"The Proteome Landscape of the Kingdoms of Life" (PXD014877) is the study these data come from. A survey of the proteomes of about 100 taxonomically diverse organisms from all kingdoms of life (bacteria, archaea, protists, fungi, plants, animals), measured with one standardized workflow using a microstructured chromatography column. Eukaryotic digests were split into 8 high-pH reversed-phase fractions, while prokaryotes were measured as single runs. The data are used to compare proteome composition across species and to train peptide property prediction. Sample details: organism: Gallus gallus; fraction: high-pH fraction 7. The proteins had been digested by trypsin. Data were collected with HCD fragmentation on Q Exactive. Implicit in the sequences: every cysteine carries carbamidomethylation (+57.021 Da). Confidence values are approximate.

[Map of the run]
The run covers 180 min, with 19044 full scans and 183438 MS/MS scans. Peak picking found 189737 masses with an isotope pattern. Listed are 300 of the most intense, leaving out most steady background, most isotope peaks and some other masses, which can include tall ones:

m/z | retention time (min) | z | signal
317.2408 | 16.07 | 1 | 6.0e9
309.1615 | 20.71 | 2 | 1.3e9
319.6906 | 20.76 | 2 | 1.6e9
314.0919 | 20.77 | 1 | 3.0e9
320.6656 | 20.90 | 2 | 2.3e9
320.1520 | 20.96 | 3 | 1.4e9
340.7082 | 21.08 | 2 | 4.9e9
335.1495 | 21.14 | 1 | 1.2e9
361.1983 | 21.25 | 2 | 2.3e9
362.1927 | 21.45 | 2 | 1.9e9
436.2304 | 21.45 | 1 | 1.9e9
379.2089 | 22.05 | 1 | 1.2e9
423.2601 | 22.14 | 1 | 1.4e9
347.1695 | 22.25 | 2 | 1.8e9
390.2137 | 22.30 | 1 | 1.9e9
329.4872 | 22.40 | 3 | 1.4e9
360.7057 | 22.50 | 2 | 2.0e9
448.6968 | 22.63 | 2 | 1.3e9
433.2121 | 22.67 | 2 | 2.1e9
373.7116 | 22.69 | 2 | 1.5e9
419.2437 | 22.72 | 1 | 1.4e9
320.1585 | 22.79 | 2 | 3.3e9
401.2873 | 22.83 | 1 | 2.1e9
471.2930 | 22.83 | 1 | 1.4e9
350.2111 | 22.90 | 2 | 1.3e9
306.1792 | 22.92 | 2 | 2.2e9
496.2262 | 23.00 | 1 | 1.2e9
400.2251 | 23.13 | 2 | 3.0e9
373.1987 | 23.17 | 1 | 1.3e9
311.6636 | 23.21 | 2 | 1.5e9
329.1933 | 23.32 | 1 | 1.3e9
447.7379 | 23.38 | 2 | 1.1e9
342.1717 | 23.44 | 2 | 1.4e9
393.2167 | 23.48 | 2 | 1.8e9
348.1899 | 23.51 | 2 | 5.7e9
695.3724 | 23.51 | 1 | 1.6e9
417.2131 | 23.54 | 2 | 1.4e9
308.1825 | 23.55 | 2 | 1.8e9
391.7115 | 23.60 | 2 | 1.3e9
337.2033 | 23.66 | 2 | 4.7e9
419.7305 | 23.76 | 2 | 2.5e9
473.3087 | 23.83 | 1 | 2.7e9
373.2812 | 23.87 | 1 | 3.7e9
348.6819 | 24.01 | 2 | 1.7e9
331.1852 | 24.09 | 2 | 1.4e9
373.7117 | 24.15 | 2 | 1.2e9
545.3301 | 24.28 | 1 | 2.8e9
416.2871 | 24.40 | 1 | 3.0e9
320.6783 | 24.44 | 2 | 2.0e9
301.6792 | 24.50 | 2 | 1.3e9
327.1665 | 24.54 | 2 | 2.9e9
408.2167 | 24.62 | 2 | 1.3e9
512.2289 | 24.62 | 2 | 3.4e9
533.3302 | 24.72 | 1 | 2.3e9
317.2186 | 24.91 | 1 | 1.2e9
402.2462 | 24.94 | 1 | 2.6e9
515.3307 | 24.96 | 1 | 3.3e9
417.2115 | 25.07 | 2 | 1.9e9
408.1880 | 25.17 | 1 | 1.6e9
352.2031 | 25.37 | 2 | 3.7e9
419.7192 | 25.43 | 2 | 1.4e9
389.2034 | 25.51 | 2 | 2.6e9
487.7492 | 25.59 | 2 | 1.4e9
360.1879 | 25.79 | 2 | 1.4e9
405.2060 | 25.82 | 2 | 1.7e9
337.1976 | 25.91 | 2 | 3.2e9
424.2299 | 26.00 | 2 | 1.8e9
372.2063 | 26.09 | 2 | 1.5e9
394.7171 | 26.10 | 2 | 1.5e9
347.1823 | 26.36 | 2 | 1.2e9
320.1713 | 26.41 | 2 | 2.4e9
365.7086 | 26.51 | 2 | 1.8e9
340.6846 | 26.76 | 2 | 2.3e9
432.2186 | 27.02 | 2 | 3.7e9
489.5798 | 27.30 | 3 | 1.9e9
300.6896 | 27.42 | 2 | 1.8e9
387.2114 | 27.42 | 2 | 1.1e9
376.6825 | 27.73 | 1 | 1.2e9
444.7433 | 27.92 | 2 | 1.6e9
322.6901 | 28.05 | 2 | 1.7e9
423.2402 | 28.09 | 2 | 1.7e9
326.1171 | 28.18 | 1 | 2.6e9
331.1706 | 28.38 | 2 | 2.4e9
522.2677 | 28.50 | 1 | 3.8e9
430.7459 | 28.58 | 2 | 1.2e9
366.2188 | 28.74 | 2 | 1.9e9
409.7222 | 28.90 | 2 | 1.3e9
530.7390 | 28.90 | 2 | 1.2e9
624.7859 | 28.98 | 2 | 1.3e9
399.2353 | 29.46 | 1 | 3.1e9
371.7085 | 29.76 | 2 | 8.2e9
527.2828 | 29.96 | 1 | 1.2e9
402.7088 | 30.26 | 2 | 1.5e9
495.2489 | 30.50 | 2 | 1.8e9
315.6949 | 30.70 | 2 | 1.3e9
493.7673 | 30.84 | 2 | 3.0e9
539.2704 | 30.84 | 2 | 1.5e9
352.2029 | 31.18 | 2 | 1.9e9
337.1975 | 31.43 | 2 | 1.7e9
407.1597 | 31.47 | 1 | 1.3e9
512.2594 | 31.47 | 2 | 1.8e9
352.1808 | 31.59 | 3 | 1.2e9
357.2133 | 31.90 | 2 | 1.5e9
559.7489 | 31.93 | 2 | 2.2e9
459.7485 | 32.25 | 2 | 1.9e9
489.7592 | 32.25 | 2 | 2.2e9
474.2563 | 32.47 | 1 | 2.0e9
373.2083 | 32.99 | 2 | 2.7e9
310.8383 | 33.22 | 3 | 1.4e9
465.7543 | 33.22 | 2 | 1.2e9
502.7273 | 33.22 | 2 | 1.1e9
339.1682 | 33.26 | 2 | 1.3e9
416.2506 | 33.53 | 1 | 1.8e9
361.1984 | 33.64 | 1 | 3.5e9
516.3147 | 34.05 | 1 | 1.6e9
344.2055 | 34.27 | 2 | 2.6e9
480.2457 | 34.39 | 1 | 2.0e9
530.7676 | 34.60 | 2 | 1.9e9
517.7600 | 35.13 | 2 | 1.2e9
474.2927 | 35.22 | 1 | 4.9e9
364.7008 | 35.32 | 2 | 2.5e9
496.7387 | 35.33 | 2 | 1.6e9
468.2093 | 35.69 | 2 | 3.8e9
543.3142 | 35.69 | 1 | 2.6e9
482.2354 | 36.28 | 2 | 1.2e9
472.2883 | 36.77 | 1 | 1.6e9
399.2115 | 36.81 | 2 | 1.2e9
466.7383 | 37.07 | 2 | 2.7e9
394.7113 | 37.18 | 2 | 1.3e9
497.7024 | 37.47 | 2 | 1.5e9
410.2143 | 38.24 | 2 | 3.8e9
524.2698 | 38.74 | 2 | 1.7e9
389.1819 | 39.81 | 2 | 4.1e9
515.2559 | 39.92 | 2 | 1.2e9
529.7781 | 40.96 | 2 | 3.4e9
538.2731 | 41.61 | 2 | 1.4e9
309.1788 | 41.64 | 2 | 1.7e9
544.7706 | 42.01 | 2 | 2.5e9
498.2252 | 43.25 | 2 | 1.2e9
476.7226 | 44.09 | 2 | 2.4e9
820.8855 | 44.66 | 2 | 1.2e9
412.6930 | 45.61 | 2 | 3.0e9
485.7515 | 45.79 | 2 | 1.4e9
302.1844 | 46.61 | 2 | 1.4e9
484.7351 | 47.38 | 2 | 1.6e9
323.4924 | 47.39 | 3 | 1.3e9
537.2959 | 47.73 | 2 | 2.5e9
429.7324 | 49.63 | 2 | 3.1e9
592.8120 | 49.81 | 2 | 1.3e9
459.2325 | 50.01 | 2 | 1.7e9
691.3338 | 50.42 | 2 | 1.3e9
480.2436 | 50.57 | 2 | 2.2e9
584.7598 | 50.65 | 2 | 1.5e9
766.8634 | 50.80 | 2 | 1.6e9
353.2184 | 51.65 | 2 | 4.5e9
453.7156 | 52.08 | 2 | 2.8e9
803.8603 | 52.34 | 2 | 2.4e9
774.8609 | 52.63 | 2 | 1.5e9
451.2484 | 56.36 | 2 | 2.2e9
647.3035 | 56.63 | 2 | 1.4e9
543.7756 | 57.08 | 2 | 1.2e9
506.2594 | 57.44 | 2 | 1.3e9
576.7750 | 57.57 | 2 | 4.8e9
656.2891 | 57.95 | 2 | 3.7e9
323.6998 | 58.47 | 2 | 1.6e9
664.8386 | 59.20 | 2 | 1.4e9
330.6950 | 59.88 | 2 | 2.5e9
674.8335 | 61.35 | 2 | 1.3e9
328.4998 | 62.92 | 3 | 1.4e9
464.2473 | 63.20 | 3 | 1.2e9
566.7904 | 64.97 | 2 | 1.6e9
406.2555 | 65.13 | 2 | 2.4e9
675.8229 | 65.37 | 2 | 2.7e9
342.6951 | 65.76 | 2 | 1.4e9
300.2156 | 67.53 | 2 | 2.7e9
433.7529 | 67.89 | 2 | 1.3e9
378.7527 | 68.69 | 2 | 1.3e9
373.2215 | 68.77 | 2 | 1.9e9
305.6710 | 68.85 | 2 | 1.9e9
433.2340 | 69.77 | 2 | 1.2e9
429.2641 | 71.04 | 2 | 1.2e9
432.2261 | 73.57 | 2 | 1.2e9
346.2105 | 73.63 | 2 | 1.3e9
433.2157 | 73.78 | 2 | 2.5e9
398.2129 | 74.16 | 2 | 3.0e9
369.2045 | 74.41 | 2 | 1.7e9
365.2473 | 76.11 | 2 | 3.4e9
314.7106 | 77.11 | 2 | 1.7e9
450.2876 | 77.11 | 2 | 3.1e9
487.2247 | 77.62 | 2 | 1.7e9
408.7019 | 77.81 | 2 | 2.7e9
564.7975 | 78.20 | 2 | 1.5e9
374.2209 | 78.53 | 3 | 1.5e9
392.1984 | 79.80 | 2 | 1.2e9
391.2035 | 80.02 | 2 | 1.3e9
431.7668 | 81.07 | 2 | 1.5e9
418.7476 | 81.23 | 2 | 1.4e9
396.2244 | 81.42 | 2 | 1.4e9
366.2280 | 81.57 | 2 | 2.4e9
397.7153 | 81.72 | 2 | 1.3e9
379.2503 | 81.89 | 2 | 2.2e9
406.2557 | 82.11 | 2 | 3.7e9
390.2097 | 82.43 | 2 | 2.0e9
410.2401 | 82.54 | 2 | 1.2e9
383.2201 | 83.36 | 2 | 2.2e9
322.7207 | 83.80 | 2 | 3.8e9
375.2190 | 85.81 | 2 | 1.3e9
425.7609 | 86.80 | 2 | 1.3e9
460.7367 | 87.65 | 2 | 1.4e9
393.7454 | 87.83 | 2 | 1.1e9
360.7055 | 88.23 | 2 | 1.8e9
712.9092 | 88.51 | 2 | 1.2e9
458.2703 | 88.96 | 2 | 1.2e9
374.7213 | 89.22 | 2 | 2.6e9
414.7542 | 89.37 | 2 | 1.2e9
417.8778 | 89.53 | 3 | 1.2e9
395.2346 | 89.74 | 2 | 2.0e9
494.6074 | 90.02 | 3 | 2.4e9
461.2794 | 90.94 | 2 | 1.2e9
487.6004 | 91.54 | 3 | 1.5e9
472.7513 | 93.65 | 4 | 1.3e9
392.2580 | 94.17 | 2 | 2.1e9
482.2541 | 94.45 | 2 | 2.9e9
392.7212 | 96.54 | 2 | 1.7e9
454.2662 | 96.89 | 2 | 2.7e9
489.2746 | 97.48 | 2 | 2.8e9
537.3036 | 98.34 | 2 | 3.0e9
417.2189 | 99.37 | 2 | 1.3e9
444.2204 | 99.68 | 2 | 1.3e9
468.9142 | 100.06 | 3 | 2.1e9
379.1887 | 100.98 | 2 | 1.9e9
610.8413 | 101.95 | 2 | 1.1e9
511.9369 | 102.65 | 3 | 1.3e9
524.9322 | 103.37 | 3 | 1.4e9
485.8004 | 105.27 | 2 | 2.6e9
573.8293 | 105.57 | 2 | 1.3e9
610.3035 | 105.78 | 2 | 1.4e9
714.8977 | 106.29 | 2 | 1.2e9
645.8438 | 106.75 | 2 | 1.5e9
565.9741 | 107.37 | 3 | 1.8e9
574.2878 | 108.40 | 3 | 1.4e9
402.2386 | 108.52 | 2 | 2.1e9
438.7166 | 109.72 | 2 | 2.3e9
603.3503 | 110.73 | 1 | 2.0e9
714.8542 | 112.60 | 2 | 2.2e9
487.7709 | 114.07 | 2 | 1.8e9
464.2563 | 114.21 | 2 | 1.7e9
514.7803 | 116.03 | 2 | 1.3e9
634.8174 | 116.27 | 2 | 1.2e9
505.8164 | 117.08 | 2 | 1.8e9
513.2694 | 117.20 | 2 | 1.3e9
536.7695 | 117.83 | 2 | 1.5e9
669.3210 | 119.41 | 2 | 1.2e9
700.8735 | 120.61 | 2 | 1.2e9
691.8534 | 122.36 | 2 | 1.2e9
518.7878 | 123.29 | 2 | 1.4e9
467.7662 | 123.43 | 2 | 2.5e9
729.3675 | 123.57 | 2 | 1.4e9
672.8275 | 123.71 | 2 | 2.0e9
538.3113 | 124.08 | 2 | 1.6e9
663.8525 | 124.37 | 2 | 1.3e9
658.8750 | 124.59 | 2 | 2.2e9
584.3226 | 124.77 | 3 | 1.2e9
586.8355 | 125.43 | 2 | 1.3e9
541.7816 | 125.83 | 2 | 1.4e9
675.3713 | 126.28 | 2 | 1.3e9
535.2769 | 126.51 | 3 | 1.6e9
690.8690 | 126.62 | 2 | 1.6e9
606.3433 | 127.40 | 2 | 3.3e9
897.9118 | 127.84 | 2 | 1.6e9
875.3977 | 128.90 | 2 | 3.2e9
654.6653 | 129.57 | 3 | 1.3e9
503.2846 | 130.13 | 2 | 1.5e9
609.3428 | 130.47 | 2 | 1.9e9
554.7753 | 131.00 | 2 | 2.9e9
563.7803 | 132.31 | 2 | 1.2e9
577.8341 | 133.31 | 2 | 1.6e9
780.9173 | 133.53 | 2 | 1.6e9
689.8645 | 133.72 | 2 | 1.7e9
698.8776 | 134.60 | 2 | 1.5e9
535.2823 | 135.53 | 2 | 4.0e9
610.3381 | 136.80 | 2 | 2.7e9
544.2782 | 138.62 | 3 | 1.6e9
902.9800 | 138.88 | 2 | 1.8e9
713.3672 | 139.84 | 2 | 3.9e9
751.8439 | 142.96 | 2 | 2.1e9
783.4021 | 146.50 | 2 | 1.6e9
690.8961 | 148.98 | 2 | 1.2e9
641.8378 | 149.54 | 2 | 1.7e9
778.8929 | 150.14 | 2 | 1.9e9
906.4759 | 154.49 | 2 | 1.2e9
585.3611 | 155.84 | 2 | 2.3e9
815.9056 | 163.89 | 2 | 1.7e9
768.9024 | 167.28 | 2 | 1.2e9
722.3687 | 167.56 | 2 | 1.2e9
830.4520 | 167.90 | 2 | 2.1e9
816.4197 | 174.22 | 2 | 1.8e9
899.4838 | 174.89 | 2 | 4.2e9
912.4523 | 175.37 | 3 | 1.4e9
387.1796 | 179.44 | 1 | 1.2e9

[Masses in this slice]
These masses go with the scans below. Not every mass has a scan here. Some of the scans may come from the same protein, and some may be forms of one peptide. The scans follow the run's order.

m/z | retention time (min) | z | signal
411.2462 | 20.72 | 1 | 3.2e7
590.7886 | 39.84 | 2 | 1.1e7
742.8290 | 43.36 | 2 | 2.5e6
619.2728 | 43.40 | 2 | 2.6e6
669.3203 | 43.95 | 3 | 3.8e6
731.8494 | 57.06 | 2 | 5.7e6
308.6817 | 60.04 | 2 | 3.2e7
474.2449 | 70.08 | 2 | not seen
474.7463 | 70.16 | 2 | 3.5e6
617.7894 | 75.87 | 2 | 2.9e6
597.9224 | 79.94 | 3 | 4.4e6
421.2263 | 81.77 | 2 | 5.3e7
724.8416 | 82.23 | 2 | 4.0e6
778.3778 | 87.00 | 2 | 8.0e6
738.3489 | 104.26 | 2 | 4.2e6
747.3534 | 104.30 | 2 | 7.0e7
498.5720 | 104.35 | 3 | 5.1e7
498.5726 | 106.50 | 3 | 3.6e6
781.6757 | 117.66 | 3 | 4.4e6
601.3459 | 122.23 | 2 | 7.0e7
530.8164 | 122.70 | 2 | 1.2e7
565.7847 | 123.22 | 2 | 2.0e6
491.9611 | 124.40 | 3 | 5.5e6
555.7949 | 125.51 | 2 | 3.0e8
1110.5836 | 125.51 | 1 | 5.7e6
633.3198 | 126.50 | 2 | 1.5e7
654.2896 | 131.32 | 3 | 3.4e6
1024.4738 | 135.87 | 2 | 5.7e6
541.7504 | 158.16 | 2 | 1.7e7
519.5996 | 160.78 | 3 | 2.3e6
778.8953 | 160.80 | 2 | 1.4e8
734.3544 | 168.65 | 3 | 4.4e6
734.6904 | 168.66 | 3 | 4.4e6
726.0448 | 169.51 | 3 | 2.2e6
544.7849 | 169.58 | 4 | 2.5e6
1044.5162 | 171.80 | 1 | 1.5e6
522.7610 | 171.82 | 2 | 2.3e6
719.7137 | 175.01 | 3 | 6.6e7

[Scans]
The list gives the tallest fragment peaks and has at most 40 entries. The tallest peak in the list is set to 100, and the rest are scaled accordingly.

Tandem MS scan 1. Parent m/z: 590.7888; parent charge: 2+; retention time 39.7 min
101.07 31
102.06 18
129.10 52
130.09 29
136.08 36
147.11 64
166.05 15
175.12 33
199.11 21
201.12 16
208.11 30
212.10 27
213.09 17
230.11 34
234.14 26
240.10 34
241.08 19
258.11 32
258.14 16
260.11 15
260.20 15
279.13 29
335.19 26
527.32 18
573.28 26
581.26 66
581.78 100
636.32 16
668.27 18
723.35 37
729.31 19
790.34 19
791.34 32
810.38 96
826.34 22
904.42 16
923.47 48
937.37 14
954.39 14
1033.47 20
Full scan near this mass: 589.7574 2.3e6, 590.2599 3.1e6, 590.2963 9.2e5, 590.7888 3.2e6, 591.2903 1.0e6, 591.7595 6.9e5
Assignments:
147.11: y1 +K
234.14: y2 +S
335.19: y3 +T
636.32: y6 +SDV
723.35: y7 +S
810.38: y8 +S
923.47: y9 +I
258.11: b2 +QE
129.10: y1-H2O
130.09: y1-NH3
240.10: b2-H2O
241.08: b2-NH3
729.31: b7-H2O
101.07: a1
230.11: a2
581.78: prec-H2O++
201.12: int(IS)
102.06: E immonium
Proposed sequence: QEISSSDVTSK
Reliability: 99%
Protein: DNA repair endonuclease XPF (ERCC4, A0A8V0ZKQ1)

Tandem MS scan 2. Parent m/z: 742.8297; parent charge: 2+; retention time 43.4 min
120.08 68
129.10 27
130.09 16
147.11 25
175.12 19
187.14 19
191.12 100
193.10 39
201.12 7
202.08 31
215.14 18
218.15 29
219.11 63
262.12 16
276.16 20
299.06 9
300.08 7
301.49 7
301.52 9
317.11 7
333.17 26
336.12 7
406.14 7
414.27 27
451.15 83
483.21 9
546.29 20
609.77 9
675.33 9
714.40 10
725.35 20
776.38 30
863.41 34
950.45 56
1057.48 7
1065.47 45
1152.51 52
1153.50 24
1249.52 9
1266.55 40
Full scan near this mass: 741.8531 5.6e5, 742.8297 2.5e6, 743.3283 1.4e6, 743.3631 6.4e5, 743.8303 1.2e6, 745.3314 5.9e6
Assignments:
147.11: y1 +K
218.15: y2 +A
333.17: y3 +D
546.29: y5 +NV
675.33: y6 +E
776.38: y7 +T
863.41: y8 +S
950.45: y9 +S
1065.47: y10 +D
1152.51: y11 +S
1266.55: y12 +N
219.11: b2 +AF
129.10: y1-H2O
130.09: y1-NH3
201.12: y2-NH3
1249.52: b12-H2O
191.12: a2
202.08: int(NS)
262.12: int(FN)
317.11: int(NSD)
120.08: F immonium
Proposed sequence: AFNSDSSTENVDAK
Reliability: 99%
Protein: E3 ubiquitin-protein ligase CBL (CBLB, F1NL77)

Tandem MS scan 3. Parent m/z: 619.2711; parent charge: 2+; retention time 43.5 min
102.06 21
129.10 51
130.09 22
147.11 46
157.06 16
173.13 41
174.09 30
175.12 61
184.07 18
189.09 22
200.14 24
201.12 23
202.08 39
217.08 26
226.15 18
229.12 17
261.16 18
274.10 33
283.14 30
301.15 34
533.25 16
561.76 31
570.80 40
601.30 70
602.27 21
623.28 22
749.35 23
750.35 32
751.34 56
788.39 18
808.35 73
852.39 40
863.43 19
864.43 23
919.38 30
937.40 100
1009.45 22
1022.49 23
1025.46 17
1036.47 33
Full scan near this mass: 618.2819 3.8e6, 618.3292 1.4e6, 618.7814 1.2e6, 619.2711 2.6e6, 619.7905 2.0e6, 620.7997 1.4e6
Assignments:
147.11: y1 +K
533.25: y5
751.34: y7 +MS
808.35: y8 +G
937.40: y9 +E
1036.47: y10 +V
202.08: b2 +NS
301.15: b3 +V
129.10: y1-H2O
130.09: y1-NH3
200.14: y2-H2O
201.12: y2-NH3
602.27: y6-H2O
919.38: y9-H2O
184.07: b2-H2O
283.14: b3-H2O
174.09: a2
189.09: int(SE-CO)
217.08: int(SE)
229.12: int(VE)
102.06: E immonium
Proposed sequence: NSVEGMSEDAAK
Reliability: 99%
Protein: Centromere protein F (CENPF, A0A8V0Z9Z7)

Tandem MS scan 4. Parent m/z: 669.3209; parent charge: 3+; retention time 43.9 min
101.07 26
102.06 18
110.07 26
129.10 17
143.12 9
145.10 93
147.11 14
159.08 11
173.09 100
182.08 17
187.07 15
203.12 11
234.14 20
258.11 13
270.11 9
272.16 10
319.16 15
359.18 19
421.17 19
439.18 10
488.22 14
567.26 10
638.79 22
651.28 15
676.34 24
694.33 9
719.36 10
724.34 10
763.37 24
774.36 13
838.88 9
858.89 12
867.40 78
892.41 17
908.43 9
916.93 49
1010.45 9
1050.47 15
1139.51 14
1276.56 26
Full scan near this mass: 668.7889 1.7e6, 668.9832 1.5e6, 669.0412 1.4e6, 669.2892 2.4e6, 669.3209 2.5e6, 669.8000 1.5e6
Assignments:
147.11: y1 +K
234.14: y2 +S
694.33: y6
1010.45: y9 +NTT
1139.51: y10 +E
1276.56: y11 +H
638.79: y11++
774.36: y14++ +TAV
838.88: y15++ +E
867.40: y16++ +G
916.93: y17++ +V
173.09: b2 +TA
272.16: b3 +V
129.10: y1-H2O
858.89: y16-NH3++
908.43: y17-NH3++
145.10: a2
159.08: int(GE-CO)
187.07: int(GE)
102.06: E immonium
110.07: H immonium
Proposed sequence: TAVGETAVHENTTETTESK isolated at M+1
Reliability: 99%
Protein: Centromere protein F (CENPF, A0A8V0Z9Z7)

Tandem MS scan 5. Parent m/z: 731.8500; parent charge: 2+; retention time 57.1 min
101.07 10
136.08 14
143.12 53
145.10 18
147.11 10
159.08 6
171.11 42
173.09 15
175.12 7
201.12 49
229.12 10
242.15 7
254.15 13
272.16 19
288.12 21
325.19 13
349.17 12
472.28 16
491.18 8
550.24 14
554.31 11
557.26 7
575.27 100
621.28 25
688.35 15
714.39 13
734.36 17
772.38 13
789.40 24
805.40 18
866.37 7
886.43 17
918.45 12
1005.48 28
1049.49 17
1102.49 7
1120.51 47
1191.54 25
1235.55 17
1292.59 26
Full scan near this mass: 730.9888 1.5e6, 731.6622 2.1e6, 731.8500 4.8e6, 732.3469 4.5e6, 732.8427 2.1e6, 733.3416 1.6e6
Assignments:
147.11: y1 +K
349.17: y3 +SD
575.27: y5 +PE
688.35: y6 +L
789.40: y7 +T
918.45: y8 +E
1005.48: y9 +S
1120.51: y10 +D
1191.54: y11 +A
1292.59: y12 +T
171.11: b2 +AV
272.16: b3 +T
557.26: y5-H2O
1102.49: y10-H2O
254.15: b3-H2O
325.19: b4-H2O
143.12: a2
145.10: int(TA-CO)
173.09: int(TA)
201.12: int(VT)
288.12: int(TAD)
Proposed sequence: AVTADSETLPESDK
Reliability: 99%
Protein: DNA repair endonuclease XPF (ERCC4, A0A8V0ZKQ1)

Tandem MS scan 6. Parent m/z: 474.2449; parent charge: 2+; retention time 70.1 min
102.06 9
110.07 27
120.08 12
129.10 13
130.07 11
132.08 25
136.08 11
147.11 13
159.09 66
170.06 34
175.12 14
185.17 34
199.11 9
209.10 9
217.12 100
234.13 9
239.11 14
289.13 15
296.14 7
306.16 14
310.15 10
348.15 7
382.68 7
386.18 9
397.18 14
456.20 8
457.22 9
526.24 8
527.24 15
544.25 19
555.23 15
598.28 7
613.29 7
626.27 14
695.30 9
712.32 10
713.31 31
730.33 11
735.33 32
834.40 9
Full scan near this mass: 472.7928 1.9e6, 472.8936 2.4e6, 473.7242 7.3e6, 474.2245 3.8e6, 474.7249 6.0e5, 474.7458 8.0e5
Assignments:
147.11: y1 +K
735.33: y6
834.40: y7 +V
129.10: y1-H2O
185.17: a2
102.06: E immonium
159.09: W immonium
Proposed sequence: LVDAESWK
Reliability: 70%
Protein: threonine--tRNA ligase (TARS, A0A8V0YQC4), if the peptide is right

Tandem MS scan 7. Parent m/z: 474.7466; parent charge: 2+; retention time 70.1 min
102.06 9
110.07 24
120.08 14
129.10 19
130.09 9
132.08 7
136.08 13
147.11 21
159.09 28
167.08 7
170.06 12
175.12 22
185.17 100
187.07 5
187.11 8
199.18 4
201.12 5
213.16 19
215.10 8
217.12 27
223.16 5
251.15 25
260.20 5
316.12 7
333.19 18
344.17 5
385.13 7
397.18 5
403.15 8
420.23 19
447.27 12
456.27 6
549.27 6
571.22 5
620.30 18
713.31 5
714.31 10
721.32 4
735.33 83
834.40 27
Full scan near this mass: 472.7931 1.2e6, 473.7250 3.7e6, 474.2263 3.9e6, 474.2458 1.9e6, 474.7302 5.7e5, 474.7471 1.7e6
Assignments:
147.11: y1 +K
333.19: y2 +W
420.23: y3 +S
549.27: y4 +E
620.30: y5 +A
735.33: y6 +D
834.40: y7 +V
213.16: b2 +LV
129.10: y1-H2O
130.09: y1-NH3
185.17: a2
187.07: int(DA)
187.11: int(VD-CO)
215.10: int(VD)
316.12: int(DAE)
403.15: int(DAES)
102.06: E immonium
159.09: W immonium
Proposed sequence: LVDAESWK isolated at M+1
Reliability: 99%
Protein: threonine--tRNA ligase (TARS, A0A8V0YQC4)

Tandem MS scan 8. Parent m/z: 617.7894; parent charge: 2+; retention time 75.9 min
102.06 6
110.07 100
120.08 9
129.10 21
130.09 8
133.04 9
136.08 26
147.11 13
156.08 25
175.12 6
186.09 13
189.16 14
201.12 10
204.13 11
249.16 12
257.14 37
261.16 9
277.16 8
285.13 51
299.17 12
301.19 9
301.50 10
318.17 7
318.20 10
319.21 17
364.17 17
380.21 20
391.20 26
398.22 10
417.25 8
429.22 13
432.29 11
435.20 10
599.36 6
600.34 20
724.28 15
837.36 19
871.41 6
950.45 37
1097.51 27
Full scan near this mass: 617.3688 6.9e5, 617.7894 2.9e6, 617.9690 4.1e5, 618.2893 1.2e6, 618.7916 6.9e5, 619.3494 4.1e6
Assignments:
147.11: y1 +K
204.13: y2 +G
364.17: y3 +C
435.20: y4 +A
724.28: y6 +CE
837.36: y7 +L
950.45: y8 +L
1097.51: y9 +F
285.13: b2 +HF
398.22: b3 +L
871.41: b7
129.10: y1-H2O
130.09: y1-NH3
380.21: b3-H2O
257.14: a2
261.16: int(FL)
102.06: E immonium
110.07: H immonium
120.08: F immonium
133.04: C(cam) immonium
Proposed sequence: HFLLCEACGK
Reliability: 99%
Protein: Protein sprouty homolog 4 (SPRY4, Q9C004, Homo sapiens)

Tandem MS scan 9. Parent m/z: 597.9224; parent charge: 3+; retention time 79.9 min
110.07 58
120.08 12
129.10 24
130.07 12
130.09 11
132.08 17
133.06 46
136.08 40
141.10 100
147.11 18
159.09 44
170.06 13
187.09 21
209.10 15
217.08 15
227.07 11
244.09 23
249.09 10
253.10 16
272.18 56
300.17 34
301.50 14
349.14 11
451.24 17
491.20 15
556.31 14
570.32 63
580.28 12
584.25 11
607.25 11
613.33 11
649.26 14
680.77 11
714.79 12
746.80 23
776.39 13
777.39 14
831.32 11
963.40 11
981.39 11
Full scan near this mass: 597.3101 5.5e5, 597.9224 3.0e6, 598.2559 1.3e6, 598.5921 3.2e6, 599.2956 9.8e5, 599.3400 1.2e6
Assignments:
133.06: y1 +N
349.14: y3 +SE
649.26: y5 +HY
963.40: y7 +WQ
746.80: y12++
300.17: b2 +LW
244.09: y2-H2O
831.32: y13-NH3++
272.18: a2
217.08: int(SE)
249.09: int(M(+15.99)T)
110.07: H immonium
136.08: Y immonium
159.09: W immonium
Proposed sequence: LWM(+15.99)TSGHWQHYSEN
Reliability: 75%
Protein: threonine--tRNA ligase (TARS, A0A8V0YQC4), if the peptide is right

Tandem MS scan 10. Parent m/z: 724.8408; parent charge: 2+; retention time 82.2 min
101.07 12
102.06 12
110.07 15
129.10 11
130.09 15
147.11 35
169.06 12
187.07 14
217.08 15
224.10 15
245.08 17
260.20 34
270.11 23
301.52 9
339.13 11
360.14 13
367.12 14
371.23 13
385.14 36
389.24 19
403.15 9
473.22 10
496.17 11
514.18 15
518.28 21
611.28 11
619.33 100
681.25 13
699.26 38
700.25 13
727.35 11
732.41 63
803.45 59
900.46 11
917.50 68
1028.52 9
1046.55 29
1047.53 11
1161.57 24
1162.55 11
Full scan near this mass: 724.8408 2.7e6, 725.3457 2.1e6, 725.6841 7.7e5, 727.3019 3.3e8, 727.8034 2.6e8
Assignments:
147.11: y1 +K
260.20: y2 +I
389.24: y3 +E
518.28: y4 +E
619.33: y5 +T
732.41: y6 +I
803.45: y7 +A
917.50: y8 +N
1046.55: y9 +E
1161.57: y10 +D
187.07: b2 +EG
403.15: b4 +TD
129.10: y1-H2O
130.09: y1-NH3
371.23: y3-H2O
169.06: b2-H2O
270.11: b3-H2O
385.14: b4-H2O
514.18: b5-H2O
699.26: b7-H2O
102.06: a1
217.08: int(TD)
245.08: int(DE)
360.14: int(TEE)
473.22: int(ITEE)
Proposed sequence: EGTDENAITEEIK
Reliability: 99%
Protein: Centromere protein F (CENPF, A0A8V0Z9Z7)

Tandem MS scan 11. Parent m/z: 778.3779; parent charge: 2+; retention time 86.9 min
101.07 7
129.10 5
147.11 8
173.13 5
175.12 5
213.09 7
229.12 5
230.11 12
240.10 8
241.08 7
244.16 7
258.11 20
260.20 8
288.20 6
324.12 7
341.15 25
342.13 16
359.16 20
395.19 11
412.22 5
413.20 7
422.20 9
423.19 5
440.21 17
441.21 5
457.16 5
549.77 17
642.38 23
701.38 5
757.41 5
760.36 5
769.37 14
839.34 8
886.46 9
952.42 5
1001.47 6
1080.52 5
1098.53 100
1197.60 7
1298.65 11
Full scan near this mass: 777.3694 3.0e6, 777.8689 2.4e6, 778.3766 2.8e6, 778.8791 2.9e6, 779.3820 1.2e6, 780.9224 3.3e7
Assignments:
147.11: y1 +K
260.20: y2 +L
642.38: y6
757.41: y7 +D
886.46: y8 +E
1001.47: y9 +D
1098.53: y10 +P
549.77: y10++
1197.60: y11 +V
1298.65: y12 +T
258.11: b2 +QE
359.16: b3 +T
129.10: y1-H2O
1080.52: y10-H2O
240.10: b2-H2O
241.08: b2-NH3
341.15: b3-H2O
342.13: b3-NH3
440.21: b4-H2O
101.07: a1
230.11: a2
769.37: prec-H2O++
213.09: int(PD)
229.12: int(VE)
413.20: int(TVPD)
457.16: int(PDED)
Proposed sequence: QETVPDEDGPVELK
Reliability: 99%
Protein: E3 ubiquitin-protein ligase Arkadia N-terminal domain-containing protein (LOC100858742, A0A8V0Y6F4)

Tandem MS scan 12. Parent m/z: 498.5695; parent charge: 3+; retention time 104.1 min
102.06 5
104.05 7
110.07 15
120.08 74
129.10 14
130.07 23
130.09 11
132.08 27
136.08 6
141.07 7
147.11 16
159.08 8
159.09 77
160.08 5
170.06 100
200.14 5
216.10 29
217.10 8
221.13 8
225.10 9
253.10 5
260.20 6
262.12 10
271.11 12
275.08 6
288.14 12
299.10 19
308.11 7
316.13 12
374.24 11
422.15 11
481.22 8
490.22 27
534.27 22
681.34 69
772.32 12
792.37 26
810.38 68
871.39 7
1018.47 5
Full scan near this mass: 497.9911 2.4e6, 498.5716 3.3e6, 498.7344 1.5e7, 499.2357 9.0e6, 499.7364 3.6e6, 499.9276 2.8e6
Assignments:
147.11: y1 +K
772.32: y7
871.39: y8 +V
1018.47: y9 +F
262.12: b2 +FN
129.10: y1-H2O
130.09: y1-NH3
110.07: H immonium
120.08: F immonium
Proposed sequence: FNLTFVSHDGNDK
Reliability: 90%
Protein: threonine--tRNA ligase (TARS, A0A8V0YQC4)
Likely interfering peptide: WEFCNLK (2+, m/z 498.73): y2 260.20, b2 316.13, y3 374.24, y4 534.27, y5 681.34, y6 810.38

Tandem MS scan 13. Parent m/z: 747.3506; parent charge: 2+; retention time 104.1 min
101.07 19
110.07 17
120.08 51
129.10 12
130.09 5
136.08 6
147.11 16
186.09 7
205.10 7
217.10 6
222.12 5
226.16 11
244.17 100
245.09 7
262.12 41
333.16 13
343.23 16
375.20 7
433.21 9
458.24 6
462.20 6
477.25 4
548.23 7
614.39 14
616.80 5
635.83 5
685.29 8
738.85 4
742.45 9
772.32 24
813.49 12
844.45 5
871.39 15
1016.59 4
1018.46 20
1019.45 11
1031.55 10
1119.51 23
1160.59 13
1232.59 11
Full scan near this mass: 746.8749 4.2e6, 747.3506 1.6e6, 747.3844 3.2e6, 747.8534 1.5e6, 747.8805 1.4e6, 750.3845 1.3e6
The same neutral mass as scan 12, in a different charge state and at about the same time. Recurring here: that scan's b2, y1, y7, y8 and y9.
Assignments:
147.11: y1 +K
433.21: y4 +GND
548.23: y5 +D
685.29: y6 +H
772.32: y7 +S
871.39: y8 +V
1018.46: y9 +F
1119.51: y10 +T
262.12: b2 +FN
375.20: b3 +L
129.10: y1-H2O
130.09: y1-NH3
245.09: b2-NH3
458.24: b4-H2O
738.85: prec-NH3++
110.07: H immonium
120.08: F immonium
Proposed sequence: FNLTFVSHDGNDK
Reliability: 90%
Protein: threonine--tRNA ligase (TARS, A0A8V0YQC4)

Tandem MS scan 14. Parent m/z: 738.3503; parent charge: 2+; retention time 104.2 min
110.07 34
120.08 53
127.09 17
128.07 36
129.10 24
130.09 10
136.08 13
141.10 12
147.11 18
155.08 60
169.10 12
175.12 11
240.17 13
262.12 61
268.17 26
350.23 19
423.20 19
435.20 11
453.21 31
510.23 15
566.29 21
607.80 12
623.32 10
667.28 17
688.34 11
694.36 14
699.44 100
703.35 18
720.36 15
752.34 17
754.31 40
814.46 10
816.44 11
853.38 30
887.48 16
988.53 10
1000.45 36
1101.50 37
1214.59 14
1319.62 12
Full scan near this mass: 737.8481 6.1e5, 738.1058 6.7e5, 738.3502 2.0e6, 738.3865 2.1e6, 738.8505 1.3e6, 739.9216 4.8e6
Assignments:
147.11: y1 +K
667.28: y6
754.31: y7 +S
853.38: y8 +V
1000.45: y9 +F
1101.50: y10 +T
1214.59: y11 +L
607.80: y11++
262.12: b2 +FN
623.32: b5 +LTF
129.10: y1-H2O
130.09: y1-NH3
110.07: H immonium
120.08: F immonium
Proposed sequence: FNLTFVSHD(-18.01)GNDK
Reliability: 45%
Alternatives: FNLTFVSHDGND(-18.01)K - 40%
The peaks do not settle the modification site.
Protein: threonine--tRNA ligase (TARS, A0A8V0YQC4)

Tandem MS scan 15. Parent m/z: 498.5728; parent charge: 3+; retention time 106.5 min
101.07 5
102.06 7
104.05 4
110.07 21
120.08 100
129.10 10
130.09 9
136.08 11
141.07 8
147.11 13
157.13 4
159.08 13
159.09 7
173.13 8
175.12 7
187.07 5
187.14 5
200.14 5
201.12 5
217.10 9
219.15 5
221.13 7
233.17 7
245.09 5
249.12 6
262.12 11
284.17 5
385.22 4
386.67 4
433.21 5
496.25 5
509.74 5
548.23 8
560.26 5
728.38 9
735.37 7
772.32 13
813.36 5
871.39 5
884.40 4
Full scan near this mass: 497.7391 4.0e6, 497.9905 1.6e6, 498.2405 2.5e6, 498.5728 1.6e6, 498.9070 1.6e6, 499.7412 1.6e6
Same precursor as scan 12, but 2 min later. Shared peaks include that scan's b2, y1, y7 and y8.
Assignments:
147.11: y1 +K
433.21: y4 +GND
548.23: y5 +D
772.32: y7 +SH
386.67: y7++
871.39: y8 +V
509.74: y9++ +F
560.26: y10++ +T
262.12: b2 +FN
129.10: y1-H2O
130.09: y1-NH3
245.09: b2-NH3
221.13: int(TF-CO)
249.12: int(TF)
110.07: H immonium
120.08: F immonium
Proposed sequence: FNLTFVSHDGNDK
Reliability: 99%
Protein: threonine--tRNA ligase (TARS, A0A8V0YQC4)

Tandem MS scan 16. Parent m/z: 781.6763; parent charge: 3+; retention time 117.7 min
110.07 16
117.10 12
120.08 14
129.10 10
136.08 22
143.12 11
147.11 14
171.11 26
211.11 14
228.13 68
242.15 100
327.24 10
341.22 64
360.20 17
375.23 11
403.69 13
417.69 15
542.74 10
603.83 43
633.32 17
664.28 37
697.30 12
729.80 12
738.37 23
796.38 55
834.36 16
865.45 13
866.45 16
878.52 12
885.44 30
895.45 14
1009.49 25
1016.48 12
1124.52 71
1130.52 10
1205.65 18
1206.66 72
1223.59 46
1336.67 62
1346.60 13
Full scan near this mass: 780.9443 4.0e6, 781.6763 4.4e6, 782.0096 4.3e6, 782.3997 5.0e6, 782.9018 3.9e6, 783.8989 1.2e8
Assignments:
147.11: y1 +K
375.23: y3 +VE
738.37: y6 +SFE
885.44: y7 +F
1016.48: y8 +M
1130.52: y9 +N
1346.60: y11 +SE
697.30: b6
834.36: b7 +H
417.69: b7++
542.74: b9++ +YS
664.28: b11++ +EN
729.80: b12++ +M
129.10: y1-H2O
110.07: H immonium
120.08: F immonium
136.08: Y immonium
Proposed sequence: TSGHWQHYSENMFSFEVEK
Reliability: 99%
Protein: threonine--tRNA ligase (TARS, A0A8V0YQC4)

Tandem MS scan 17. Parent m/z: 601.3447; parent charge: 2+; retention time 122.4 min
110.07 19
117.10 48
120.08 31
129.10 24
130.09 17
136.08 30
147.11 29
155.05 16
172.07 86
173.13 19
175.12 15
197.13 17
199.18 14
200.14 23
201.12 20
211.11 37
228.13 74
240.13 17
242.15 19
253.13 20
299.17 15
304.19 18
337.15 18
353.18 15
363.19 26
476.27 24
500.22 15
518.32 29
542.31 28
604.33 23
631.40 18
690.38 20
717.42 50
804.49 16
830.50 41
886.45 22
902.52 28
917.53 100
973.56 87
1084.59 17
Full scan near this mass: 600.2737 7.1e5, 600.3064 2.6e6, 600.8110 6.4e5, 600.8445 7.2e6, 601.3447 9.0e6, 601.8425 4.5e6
Assignments:
147.11: y1 +K
363.19: y3 +SE
476.27: y4 +L
604.33: y5 +Q
717.42: y6 +L
830.50: y7 +L
917.53: y8 +S
172.07: b2 +GN
129.10: y1-H2O
130.09: y1-NH3
155.05: b2-NH3
Proposed sequence: GNISLLQLSEK
Reliability: 99%
Protein: Seizure threshold 2 homolog (mouse) (SZT2, A0A8V0ZJY5)

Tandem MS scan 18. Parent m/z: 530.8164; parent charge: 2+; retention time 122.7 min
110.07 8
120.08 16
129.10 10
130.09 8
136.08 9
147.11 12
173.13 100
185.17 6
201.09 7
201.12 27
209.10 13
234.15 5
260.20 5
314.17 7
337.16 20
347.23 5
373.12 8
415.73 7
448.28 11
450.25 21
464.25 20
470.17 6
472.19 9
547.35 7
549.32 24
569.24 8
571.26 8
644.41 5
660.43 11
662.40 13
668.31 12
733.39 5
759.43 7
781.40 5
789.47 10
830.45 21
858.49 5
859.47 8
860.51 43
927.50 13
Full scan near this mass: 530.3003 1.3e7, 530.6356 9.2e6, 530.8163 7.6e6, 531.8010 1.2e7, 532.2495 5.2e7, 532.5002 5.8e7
Assignments:
147.11: y1 +K
234.15: y2 +S
347.23: y3 +L
448.28: y4 +T
547.35: y5 +V
660.43: y6 +L
789.47: y7 +E
860.51: y8 +A
201.12: b2 +SI
129.10: y1-H2O
130.09: y1-NH3
173.13: a2
314.17: int(IAE)
Proposed sequence: SIAELVTLSK
Reliability: 99%
Protein: DNA repair endonuclease XPF (ERCC4, A0A8V0ZKQ1)
Likely interfering peptide: AHQLVLPPCDVVIK (3+, m/z 530.30): b2 209.10, y2 260.20, b3 337.16, b4 450.25, b5 549.32, b6 662.40, y6 733.39, y7 830.45, y8 927.50

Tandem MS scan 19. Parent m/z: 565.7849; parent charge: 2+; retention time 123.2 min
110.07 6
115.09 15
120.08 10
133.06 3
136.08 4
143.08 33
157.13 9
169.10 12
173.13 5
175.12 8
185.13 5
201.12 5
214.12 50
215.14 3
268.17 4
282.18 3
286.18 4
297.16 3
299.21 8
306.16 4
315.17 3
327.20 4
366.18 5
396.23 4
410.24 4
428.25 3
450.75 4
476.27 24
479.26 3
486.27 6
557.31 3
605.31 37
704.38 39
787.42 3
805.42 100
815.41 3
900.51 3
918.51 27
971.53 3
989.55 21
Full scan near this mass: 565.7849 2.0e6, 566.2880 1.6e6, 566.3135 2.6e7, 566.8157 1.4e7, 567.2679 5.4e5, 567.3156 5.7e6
Assignments:
133.06: y1 +N
366.18: b3 +VHE
479.26: b4 +I
110.07: H immonium
120.08: F immonium
Proposed sequence: VHEIPFQFN
Reliability: 35%
Protein: Seizure threshold 2 homolog (mouse) (SZT2, A0A8V0ZJY5), if the peptide is right

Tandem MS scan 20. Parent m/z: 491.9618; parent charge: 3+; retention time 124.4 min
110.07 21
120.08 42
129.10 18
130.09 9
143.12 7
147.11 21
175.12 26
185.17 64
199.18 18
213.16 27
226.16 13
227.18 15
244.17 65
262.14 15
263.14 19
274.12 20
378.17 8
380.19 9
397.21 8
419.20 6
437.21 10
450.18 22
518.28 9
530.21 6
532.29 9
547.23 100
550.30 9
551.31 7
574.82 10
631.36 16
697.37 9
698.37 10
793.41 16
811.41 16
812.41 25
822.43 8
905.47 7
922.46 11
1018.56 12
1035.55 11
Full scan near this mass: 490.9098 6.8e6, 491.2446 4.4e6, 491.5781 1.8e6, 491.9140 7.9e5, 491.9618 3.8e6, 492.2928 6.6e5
Assignments:
147.11: y1 +K
244.17: y2 +P
793.41: y7
397.21: y7++
922.46: y8 +E
1035.55: y9 +L
518.28: y9++
574.82: y10++ +L
631.36: y11++ +L
213.16: b2 +IV
129.10: y1-H2O
130.09: y1-NH3
226.16: y2-H2O
185.17: a2
380.19: int(LEH)
110.07: H immonium
Proposed sequence: IVLLLEHDTPVPK
Reliability: 99%
Protein: Seizure threshold 2 homolog (mouse) (SZT2, A0A8V0ZJY5)

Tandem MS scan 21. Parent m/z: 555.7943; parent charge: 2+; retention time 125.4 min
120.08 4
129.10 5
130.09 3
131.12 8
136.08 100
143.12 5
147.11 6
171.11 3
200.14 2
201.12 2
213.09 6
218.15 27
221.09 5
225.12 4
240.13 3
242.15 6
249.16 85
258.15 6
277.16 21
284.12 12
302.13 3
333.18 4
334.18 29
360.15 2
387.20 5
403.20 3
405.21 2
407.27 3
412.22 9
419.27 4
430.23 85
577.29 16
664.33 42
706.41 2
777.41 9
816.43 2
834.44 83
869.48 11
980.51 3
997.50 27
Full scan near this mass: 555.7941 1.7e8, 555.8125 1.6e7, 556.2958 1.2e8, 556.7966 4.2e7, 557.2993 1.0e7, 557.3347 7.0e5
Assignments:
147.11: y1 +K
218.15: y2 +A
333.18: y3 +D
430.23: y4 +P
577.29: y5 +F
664.33: y6 +S
777.41: y7 +I
834.44: y8 +G
997.50: y9 +Y
277.16: b2 +IY
334.18: b3 +G
129.10: y1-H2O
130.09: y1-NH3
200.14: y2-H2O
201.12: y2-NH3
412.22: y4-H2O
816.43: y8-H2O
249.16: a2
143.12: int(GI-CO)
171.11: int(GI)
213.09: int(PD)
221.09: int(YG)
240.13: int(GIS-H2O)
258.15: int(GIS)
284.12: int(PDA)
360.15: int(FPD)
405.21: int(GISF)
120.08: F immonium
136.08: Y immonium
Proposed sequence: IYGISFPDAK
Reliability: 99%
Protein: threonine--tRNA ligase (TARS, A0A8V0YQC4)

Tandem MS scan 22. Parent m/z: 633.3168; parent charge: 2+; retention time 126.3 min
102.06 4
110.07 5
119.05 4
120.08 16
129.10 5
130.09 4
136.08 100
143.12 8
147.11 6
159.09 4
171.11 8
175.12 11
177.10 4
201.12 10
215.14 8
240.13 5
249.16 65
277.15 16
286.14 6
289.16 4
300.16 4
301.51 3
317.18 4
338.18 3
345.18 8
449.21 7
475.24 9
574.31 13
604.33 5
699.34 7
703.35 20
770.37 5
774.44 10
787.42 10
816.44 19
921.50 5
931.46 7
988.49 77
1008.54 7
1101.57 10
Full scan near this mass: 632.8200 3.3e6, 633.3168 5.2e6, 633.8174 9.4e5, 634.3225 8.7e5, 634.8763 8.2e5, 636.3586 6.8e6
Assignments:
175.12: y1 +R
289.16: y2 +N
475.24: y3 +W
574.31: y4 +V
703.35: y5 +E
816.44: y6 +I
931.46: y7 +D
988.49: y8 +G
1101.57: y9 +L
277.15: b2 +YL
449.21: b4 +GD
249.16: a2
143.12: int(LG-CO)
171.11: int(LG)
286.14: int(LGD)
102.06: E immonium
136.08: Y immonium
159.09: W immonium
Proposed sequence: YLGDIEVWNR isolated at M+1
Reliability: 90%
Protein: threonine--tRNA ligase (TARS, A0A8V0YQC4)

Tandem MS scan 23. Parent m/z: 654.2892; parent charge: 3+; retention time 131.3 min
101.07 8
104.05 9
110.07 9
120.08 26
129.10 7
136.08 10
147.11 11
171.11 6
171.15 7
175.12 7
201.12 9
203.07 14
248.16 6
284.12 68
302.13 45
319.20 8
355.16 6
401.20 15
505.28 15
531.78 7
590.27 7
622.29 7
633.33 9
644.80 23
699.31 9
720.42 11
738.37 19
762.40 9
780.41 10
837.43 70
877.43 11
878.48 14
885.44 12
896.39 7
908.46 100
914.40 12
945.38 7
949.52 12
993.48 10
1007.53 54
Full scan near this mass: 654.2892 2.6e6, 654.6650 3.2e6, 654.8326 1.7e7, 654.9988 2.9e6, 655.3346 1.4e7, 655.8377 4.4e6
Relative to scan 16, this peptide measures about 382.16 Da lighter. The peaks in common include that scan's y1, y6 and y7.
Assignments:
147.11: y1 +K
738.37: y6
885.44: y7 +F
945.38: b7
129.10: y1-H2O
633.33: y5-H2O
101.07: Q immonium
104.05: M immonium
110.07: H immonium
120.08: F immonium
136.08: Y immonium
Proposed sequence: WQHYSENMFSFEVEK
Reliability: 85%
Protein: threonine--tRNA ligase (TARS, A0A8V0YQC4)

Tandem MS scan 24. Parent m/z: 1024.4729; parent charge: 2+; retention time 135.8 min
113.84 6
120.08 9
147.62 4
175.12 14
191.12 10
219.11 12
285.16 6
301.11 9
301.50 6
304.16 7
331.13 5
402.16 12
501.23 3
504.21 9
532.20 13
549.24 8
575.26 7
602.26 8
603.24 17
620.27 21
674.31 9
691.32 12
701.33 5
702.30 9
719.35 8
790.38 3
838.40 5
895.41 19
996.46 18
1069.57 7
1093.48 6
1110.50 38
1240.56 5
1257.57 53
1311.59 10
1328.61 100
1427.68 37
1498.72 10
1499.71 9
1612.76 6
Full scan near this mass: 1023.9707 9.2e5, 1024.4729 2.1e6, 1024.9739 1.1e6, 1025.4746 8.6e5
Assignments:
175.12: y1 +R
304.16: y2 +E
691.32: y5 +CQV
838.40: y6 +F
895.41: y7 +G
996.46: y8 +T
1110.50: y9 +N
1257.57: y10 +F
1328.61: y11 +A
1427.68: y12 +V
1498.72: y13 +A
1612.76: y14 +N
219.11: b2 +AF
549.24: b5 +TDN
620.27: b6 +A
719.35: b7 +V
790.38: b8 +A
1093.48: y9-NH3
1240.56: y10-NH3
1311.59: y11-NH3
532.20: b5-NH3
602.26: b6-H2O
603.24: b6-NH3
701.33: b7-H2O
702.30: b7-NH3
191.12: a2
285.16: int(NAV)
301.11: int(DNA)
331.13: int(TDN)
402.16: int(TDNA)
120.08: F immonium
Proposed sequence: AFTDNAVAFNTGFCQVER isolated at M+1
Reliability: 99%
Protein: DNA repair endonuclease XPF (ERCC4, A0A8V0ZKQ1)

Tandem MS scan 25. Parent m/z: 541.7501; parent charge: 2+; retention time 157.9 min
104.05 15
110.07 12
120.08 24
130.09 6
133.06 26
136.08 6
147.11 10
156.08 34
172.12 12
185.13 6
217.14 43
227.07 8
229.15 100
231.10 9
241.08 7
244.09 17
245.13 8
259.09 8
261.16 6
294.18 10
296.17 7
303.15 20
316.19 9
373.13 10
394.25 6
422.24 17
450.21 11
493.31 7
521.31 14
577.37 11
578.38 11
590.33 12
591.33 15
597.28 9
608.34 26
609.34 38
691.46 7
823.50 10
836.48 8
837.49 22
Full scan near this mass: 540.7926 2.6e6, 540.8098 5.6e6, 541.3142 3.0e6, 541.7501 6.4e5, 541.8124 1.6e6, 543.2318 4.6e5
Assignments:
156.08: y1 +H
303.15: y2 +F
450.21: y3 +F
597.28: y4 +F
244.09: b2 +DQ
373.13: b3 +E
227.07: b2-NH3
110.07: H immonium
120.08: F immonium
Proposed sequence: DQELFFFH
Reliability: 99%
Protein: threonine--tRNA ligase (TARS, A0A8V0YQC4)

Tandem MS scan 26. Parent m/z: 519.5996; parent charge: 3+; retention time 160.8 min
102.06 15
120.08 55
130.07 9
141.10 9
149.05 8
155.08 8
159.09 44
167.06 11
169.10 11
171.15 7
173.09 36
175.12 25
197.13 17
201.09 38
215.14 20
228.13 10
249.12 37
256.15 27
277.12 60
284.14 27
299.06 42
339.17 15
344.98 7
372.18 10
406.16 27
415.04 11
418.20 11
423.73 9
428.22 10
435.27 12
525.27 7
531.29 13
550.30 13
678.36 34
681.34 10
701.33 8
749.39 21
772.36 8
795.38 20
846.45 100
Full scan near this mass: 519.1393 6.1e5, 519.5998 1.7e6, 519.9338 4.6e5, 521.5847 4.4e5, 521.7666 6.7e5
Assignments:
175.12: y1 +R
418.20: y3 +NE
531.29: y4 +I
678.36: y5 +F
749.39: y6 +A
846.45: y7 +P
423.73: y7++
201.09: b2 +AE
428.22: b4 +LN
525.27: b5 +P
173.09: a2
141.10: int(PA-CO)
169.10: int(PA)
228.13: int(LN)
256.15: int(PW-CO)
284.14: int(PW)
102.06: E immonium
120.08: F immonium
159.09: W immonium
Proposed sequence: AELNPWPAFINER
Reliability: 99%
Protein: threonine--tRNA ligase (TARS, A0A8V0YQC4)

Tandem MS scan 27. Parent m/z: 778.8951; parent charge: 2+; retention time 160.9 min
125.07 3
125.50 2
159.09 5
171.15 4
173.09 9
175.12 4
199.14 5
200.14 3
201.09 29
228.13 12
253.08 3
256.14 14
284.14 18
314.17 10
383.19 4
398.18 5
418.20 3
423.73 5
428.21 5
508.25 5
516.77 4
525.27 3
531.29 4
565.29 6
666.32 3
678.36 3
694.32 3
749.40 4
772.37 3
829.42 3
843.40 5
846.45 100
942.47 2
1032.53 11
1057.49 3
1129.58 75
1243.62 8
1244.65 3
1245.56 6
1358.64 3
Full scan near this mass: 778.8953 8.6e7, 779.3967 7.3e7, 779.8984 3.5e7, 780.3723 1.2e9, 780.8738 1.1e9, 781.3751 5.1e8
The same neutral mass as scan 26, at another charge and at about the same time. The peaks in common include scan 26's b5, y1, y3, y4, y5, y6, y7 and y7++.
Assignments:
175.12: y1 +R
418.20: y3 +NE
531.29: y4 +I
678.36: y5 +F
749.40: y6 +A
846.45: y7 +P
423.73: y7++
1032.53: y8 +W
516.77: y8++
1129.58: y9 +P
565.29: y9++
1243.62: y10 +N
201.09: b2 +AE
314.17: b3 +L
428.21: b4 +N
525.27: b5 +P
829.42: y7-NH3
508.25: b5-NH3
694.32: b6-NH3
173.09: a2
200.14: int(LN-CO)
228.13: int(LN)
256.14: int(PW-CO)
284.14: int(PW)
398.18: int(NPW)
159.09: W immonium
Proposed sequence: AELNPWPAFINER
Reliability: 99%
Protein: threonine--tRNA ligase (TARS, A0A8V0YQC4)
Likely interfering peptide: VVIGMDVAASEFYR (2+, m/z 778.89): b2 199.14, y6 772.37, y7 843.40, y8 942.47, y11 1245.56, y12 1358.64

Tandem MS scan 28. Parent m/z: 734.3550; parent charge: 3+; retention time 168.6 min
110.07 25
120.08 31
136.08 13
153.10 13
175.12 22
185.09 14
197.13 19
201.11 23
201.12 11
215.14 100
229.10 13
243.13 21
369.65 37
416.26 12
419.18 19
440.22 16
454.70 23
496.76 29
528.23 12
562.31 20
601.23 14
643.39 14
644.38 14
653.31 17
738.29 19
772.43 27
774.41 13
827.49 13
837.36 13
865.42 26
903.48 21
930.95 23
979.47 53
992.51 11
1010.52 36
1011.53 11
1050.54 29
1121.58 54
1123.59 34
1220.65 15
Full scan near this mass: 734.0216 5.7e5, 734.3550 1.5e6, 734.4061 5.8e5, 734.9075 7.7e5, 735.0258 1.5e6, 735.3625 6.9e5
Assignments:
175.12: y1 +R
416.26: y3 +LQ
643.39: y5 +QV
772.43: y6 +E
903.48: y7 +M
1050.54: y8 +F
1121.58: y9 +A
1220.65: y10 +V
865.42: y15++
930.95: y16++ +M
979.47: y17++ +P
243.13: b2 +EI
215.14: a2
110.07: H immonium
120.08: F immonium
Proposed sequence: EIPMADADHVAFMEQVLQR isolated at M+1
Reliability: 99%
Protein: Seizure threshold 2 homolog (mouse) (SZT2, A0A8V0ZJY5)

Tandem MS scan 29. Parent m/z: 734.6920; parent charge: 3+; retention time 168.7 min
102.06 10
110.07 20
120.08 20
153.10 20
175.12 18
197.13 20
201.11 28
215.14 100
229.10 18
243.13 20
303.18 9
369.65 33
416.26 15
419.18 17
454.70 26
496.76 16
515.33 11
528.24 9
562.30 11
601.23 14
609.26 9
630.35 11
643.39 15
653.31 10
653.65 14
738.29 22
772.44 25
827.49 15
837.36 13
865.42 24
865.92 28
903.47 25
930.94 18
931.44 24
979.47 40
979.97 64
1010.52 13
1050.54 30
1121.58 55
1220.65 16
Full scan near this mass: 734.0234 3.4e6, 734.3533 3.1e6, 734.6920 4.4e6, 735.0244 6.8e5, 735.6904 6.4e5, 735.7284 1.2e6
Assignments:
175.12: y1 +R
303.18: y2 +Q
416.26: y3 +L
515.33: y4 +V
643.39: y5 +Q
772.44: y6 +E
903.47: y7 +M
1050.54: y8 +F
1121.58: y9 +A
1220.65: y10 +V
865.42: y15++
930.94: y16++ +M
979.47: y17++ +P
653.31: y17+++
243.13: b2 +EI
102.06: a1
215.14: a2
201.11: int(PM-CO)
229.10: int(PM)
601.23: int(PMADAD)
110.07: H immonium
120.08: F immonium
653.65: y17+++ iso1
865.92: y15++ iso1
931.44: y16++ iso1
979.97: y17++ iso1
Proposed sequence: EIPMADADHVAFMEQVLQR isolated at M+2
Reliability: 99%
Protein: Seizure threshold 2 homolog (mouse) (SZT2, A0A8V0ZJY5)

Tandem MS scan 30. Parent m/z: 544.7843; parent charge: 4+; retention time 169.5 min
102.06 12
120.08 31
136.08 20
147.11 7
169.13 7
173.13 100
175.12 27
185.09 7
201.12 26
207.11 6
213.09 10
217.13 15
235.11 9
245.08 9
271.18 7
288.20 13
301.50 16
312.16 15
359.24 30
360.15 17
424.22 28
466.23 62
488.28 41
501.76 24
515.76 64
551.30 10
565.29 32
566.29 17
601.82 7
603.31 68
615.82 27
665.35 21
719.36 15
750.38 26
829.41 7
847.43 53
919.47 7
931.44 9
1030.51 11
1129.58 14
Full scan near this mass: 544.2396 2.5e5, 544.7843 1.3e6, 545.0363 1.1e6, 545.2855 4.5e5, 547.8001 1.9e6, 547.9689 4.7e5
Assignments:
175.12: y1 +R
288.20: y2 +L
359.24: y3 +A
488.28: y4 +E
603.31: y5 +D
750.38: y6 +F
847.43: y7 +P
424.22: y7++
201.12: b2 +SL
566.29: b10++
615.82: b11++ +V
665.35: b12++ +V
271.18: y2-NH3
173.13: a2
185.09: int(PS)
213.09: int(PD)
245.08: int(DE)
312.16: int(PDV)
360.15: int(PFD)
719.36: int(PSLHFH)
102.06: E immonium
120.08: F immonium
Proposed sequence: SLPSLHFHPDVVPFDEALR
Reliability: 99%
Protein: Seizure threshold 2 homolog (mouse) (SZT2, A0A8V0ZJY5)

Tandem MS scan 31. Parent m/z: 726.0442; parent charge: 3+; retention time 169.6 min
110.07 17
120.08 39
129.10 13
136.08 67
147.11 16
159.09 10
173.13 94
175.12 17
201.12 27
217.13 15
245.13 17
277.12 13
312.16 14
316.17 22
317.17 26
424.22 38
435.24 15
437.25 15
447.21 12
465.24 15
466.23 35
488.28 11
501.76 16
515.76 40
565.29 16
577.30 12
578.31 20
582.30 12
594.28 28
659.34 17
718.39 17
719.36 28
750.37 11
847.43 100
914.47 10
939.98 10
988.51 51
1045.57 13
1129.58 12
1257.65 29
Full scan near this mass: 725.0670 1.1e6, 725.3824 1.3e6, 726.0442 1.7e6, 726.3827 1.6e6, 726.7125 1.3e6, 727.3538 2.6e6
Same neutral mass as scan 30, at another charge and at about the same time. The peaks in common include scan 30's b2, y1, y4, y7 and y7++.
Assignments:
175.12: y1 +R
488.28: y4 +EAL
847.43: y7 +PFD
424.22: y7++
1045.57: y9 +VV
1257.65: y11 +PD
939.98: y16++
988.51: y17++ +P
659.34: y17+++
201.12: b2 +SL
465.24: y8-NH3++
173.13: a2
217.13: int(PF-CO)
245.13: int(PF)
312.16: int(PDV)
435.24: int(PSLH)
582.30: int(PSLHF)
719.36: int(PSLHFH)
110.07: H immonium
120.08: F immonium
Proposed sequence: SLPSLHFHPDVVPFDEALR
Reliability: 90%
Protein: Seizure threshold 2 homolog (mouse) (SZT2, A0A8V0ZJY5)

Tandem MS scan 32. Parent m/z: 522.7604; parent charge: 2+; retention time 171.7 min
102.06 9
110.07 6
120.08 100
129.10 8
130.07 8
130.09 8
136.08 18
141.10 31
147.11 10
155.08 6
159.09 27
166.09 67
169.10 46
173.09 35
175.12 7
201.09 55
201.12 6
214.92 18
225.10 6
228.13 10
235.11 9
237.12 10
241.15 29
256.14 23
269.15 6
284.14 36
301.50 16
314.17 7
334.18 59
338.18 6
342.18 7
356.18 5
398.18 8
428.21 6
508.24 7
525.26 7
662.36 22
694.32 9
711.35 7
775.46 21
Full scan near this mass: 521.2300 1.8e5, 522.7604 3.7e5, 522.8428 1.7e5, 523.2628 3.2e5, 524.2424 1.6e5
Against scan 27, the neutral mass is about 512.27 Da lighter. The peaks in common include scan 27's b2, b3, b4 and b5. Shifted by that mass: scan 27's y6 to 237.12 (y2 here), y7 to 334.18 (y3 here).
Assignments:
166.09: y1 +F
237.12: y2 +A
334.18: y3 +P
201.09: b2 +AE
314.17: b3 +L
428.21: b4 +N
525.26: b5 +P
711.35: b6 +W
508.24: b5-NH3
694.32: b6-NH3
173.09: a2
141.10: int(PA-CO)
169.10: int(PA)
228.13: int(LN)
256.14: int(PW-CO)
284.14: int(PW)
398.18: int(NPW)
102.06: E immonium
120.08: F immonium
159.09: W immonium
Proposed sequence: AELNPWPAF
Reliability: 99%
Protein: threonine--tRNA ligase (TARS, A0A8V0YQC4)

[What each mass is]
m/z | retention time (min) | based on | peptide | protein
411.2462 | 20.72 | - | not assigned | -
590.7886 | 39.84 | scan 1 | QEISSSDVTSK | ERCC4
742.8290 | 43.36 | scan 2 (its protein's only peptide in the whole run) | AFNSDSSTENVDAK | CBLB (rests on one peptide)
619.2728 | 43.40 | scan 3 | NSVEGMSEDAAK | CENPF
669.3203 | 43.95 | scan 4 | TAVGETAVHENTTETTESK isolated at M+1 | CENPF
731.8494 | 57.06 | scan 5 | AVTADSETLPESDK | ERCC4
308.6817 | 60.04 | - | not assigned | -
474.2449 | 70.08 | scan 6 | LVDAESWK (uncertain) | TARS, if the peptide is right
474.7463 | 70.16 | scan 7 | LVDAESWK isolated at M+1 | TARS
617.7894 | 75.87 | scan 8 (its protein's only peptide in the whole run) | HFLLCEACGK | SPRY4 (rests on one peptide)
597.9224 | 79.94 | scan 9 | LWM(+15.99)TSGHWQHYSEN (uncertain) | TARS, if the peptide is right
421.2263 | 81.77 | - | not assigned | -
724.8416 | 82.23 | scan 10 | EGTDENAITEEIK | CENPF
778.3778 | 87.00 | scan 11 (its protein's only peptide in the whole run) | QETVPDEDGPVELK | E3 ubiquitin-protein ligase Arkadia N-terminal domain-containing protein (A0A8V0Y6F4) (rests on one peptide)
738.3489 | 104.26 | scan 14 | FNLTFVSHD(-18.01)GNDK (site uncertain) | TARS
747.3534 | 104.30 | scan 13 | FNLTFVSHDGNDK | TARS
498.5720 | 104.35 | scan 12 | FNLTFVSHDGNDK | TARS
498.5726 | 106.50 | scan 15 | FNLTFVSHDGNDK | TARS
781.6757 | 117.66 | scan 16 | TSGHWQHYSENMFSFEVEK | TARS
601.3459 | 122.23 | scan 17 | GNISLLQLSEK | SZT2
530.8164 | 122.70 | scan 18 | SIAELVTLSK | ERCC4
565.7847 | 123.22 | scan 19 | VHEIPFQFN (only a guess) | SZT2, if the peptide is right
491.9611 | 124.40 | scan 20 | IVLLLEHDTPVPK | SZT2
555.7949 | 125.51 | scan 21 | IYGISFPDAK | TARS
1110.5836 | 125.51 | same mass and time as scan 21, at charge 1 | IYGISFPDAK | TARS
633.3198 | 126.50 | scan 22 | YLGDIEVWNR isolated at M+1 | TARS
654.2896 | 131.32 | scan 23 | WQHYSENMFSFEVEK | TARS
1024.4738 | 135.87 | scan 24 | AFTDNAVAFNTGFCQVER isolated at M+1 | ERCC4
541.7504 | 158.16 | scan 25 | DQELFFFH | TARS
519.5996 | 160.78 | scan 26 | AELNPWPAFINER | TARS
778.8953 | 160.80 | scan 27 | AELNPWPAFINER | TARS
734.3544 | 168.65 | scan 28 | EIPMADADHVAFMEQVLQR isolated at M+1 | SZT2
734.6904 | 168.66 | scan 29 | EIPMADADHVAFMEQVLQR isolated at M+2 | SZT2
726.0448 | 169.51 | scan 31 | SLPSLHFHPDVVPFDEALR | SZT2
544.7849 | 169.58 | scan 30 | SLPSLHFHPDVVPFDEALR | SZT2
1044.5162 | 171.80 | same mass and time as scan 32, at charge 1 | AELNPWPAF | TARS
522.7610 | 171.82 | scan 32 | AELNPWPAF | TARS
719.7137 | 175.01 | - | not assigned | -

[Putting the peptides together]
- Scans 1, 5, 18 and 24: 4 peptides of DNA repair endonuclease XPF (ERCC4, A0A8V0ZKQ1). These scans cover residues 152-169, 764-774, 817-830 and 859-868 of its 903 residues.
- Scans 3, 4 and 10: 3 peptides of Centromere protein F (CENPF, A0A8V0Z9Z7). These scans cover residues 1516-1527, 1703-1721 and 2659-2671 of its 2952 residues.
- Scans 7, 12, 13, 14, 15, 16, 21, 22, 23, 25, 26, 27 and 32: 9 peptides of threonine--tRNA ligase (TARS, A0A8V0YQC4). These scans cover residues 33-45, 80-87, 285-294, 317-324, 373-391, 493-502 and 559-571 of its 711 residues. Scans 6 and 9 may belong here too.
- Scans 17, 20, 28, 29, 30 and 31: 4 peptides of Seizure threshold 2 homolog (mouse) (SZT2, A0A8V0ZJY5). These scans cover residues 625-637, 1092-1110, 2521-2531 and 2963-2981 of its 3688 residues. Scan 19 may belong here too.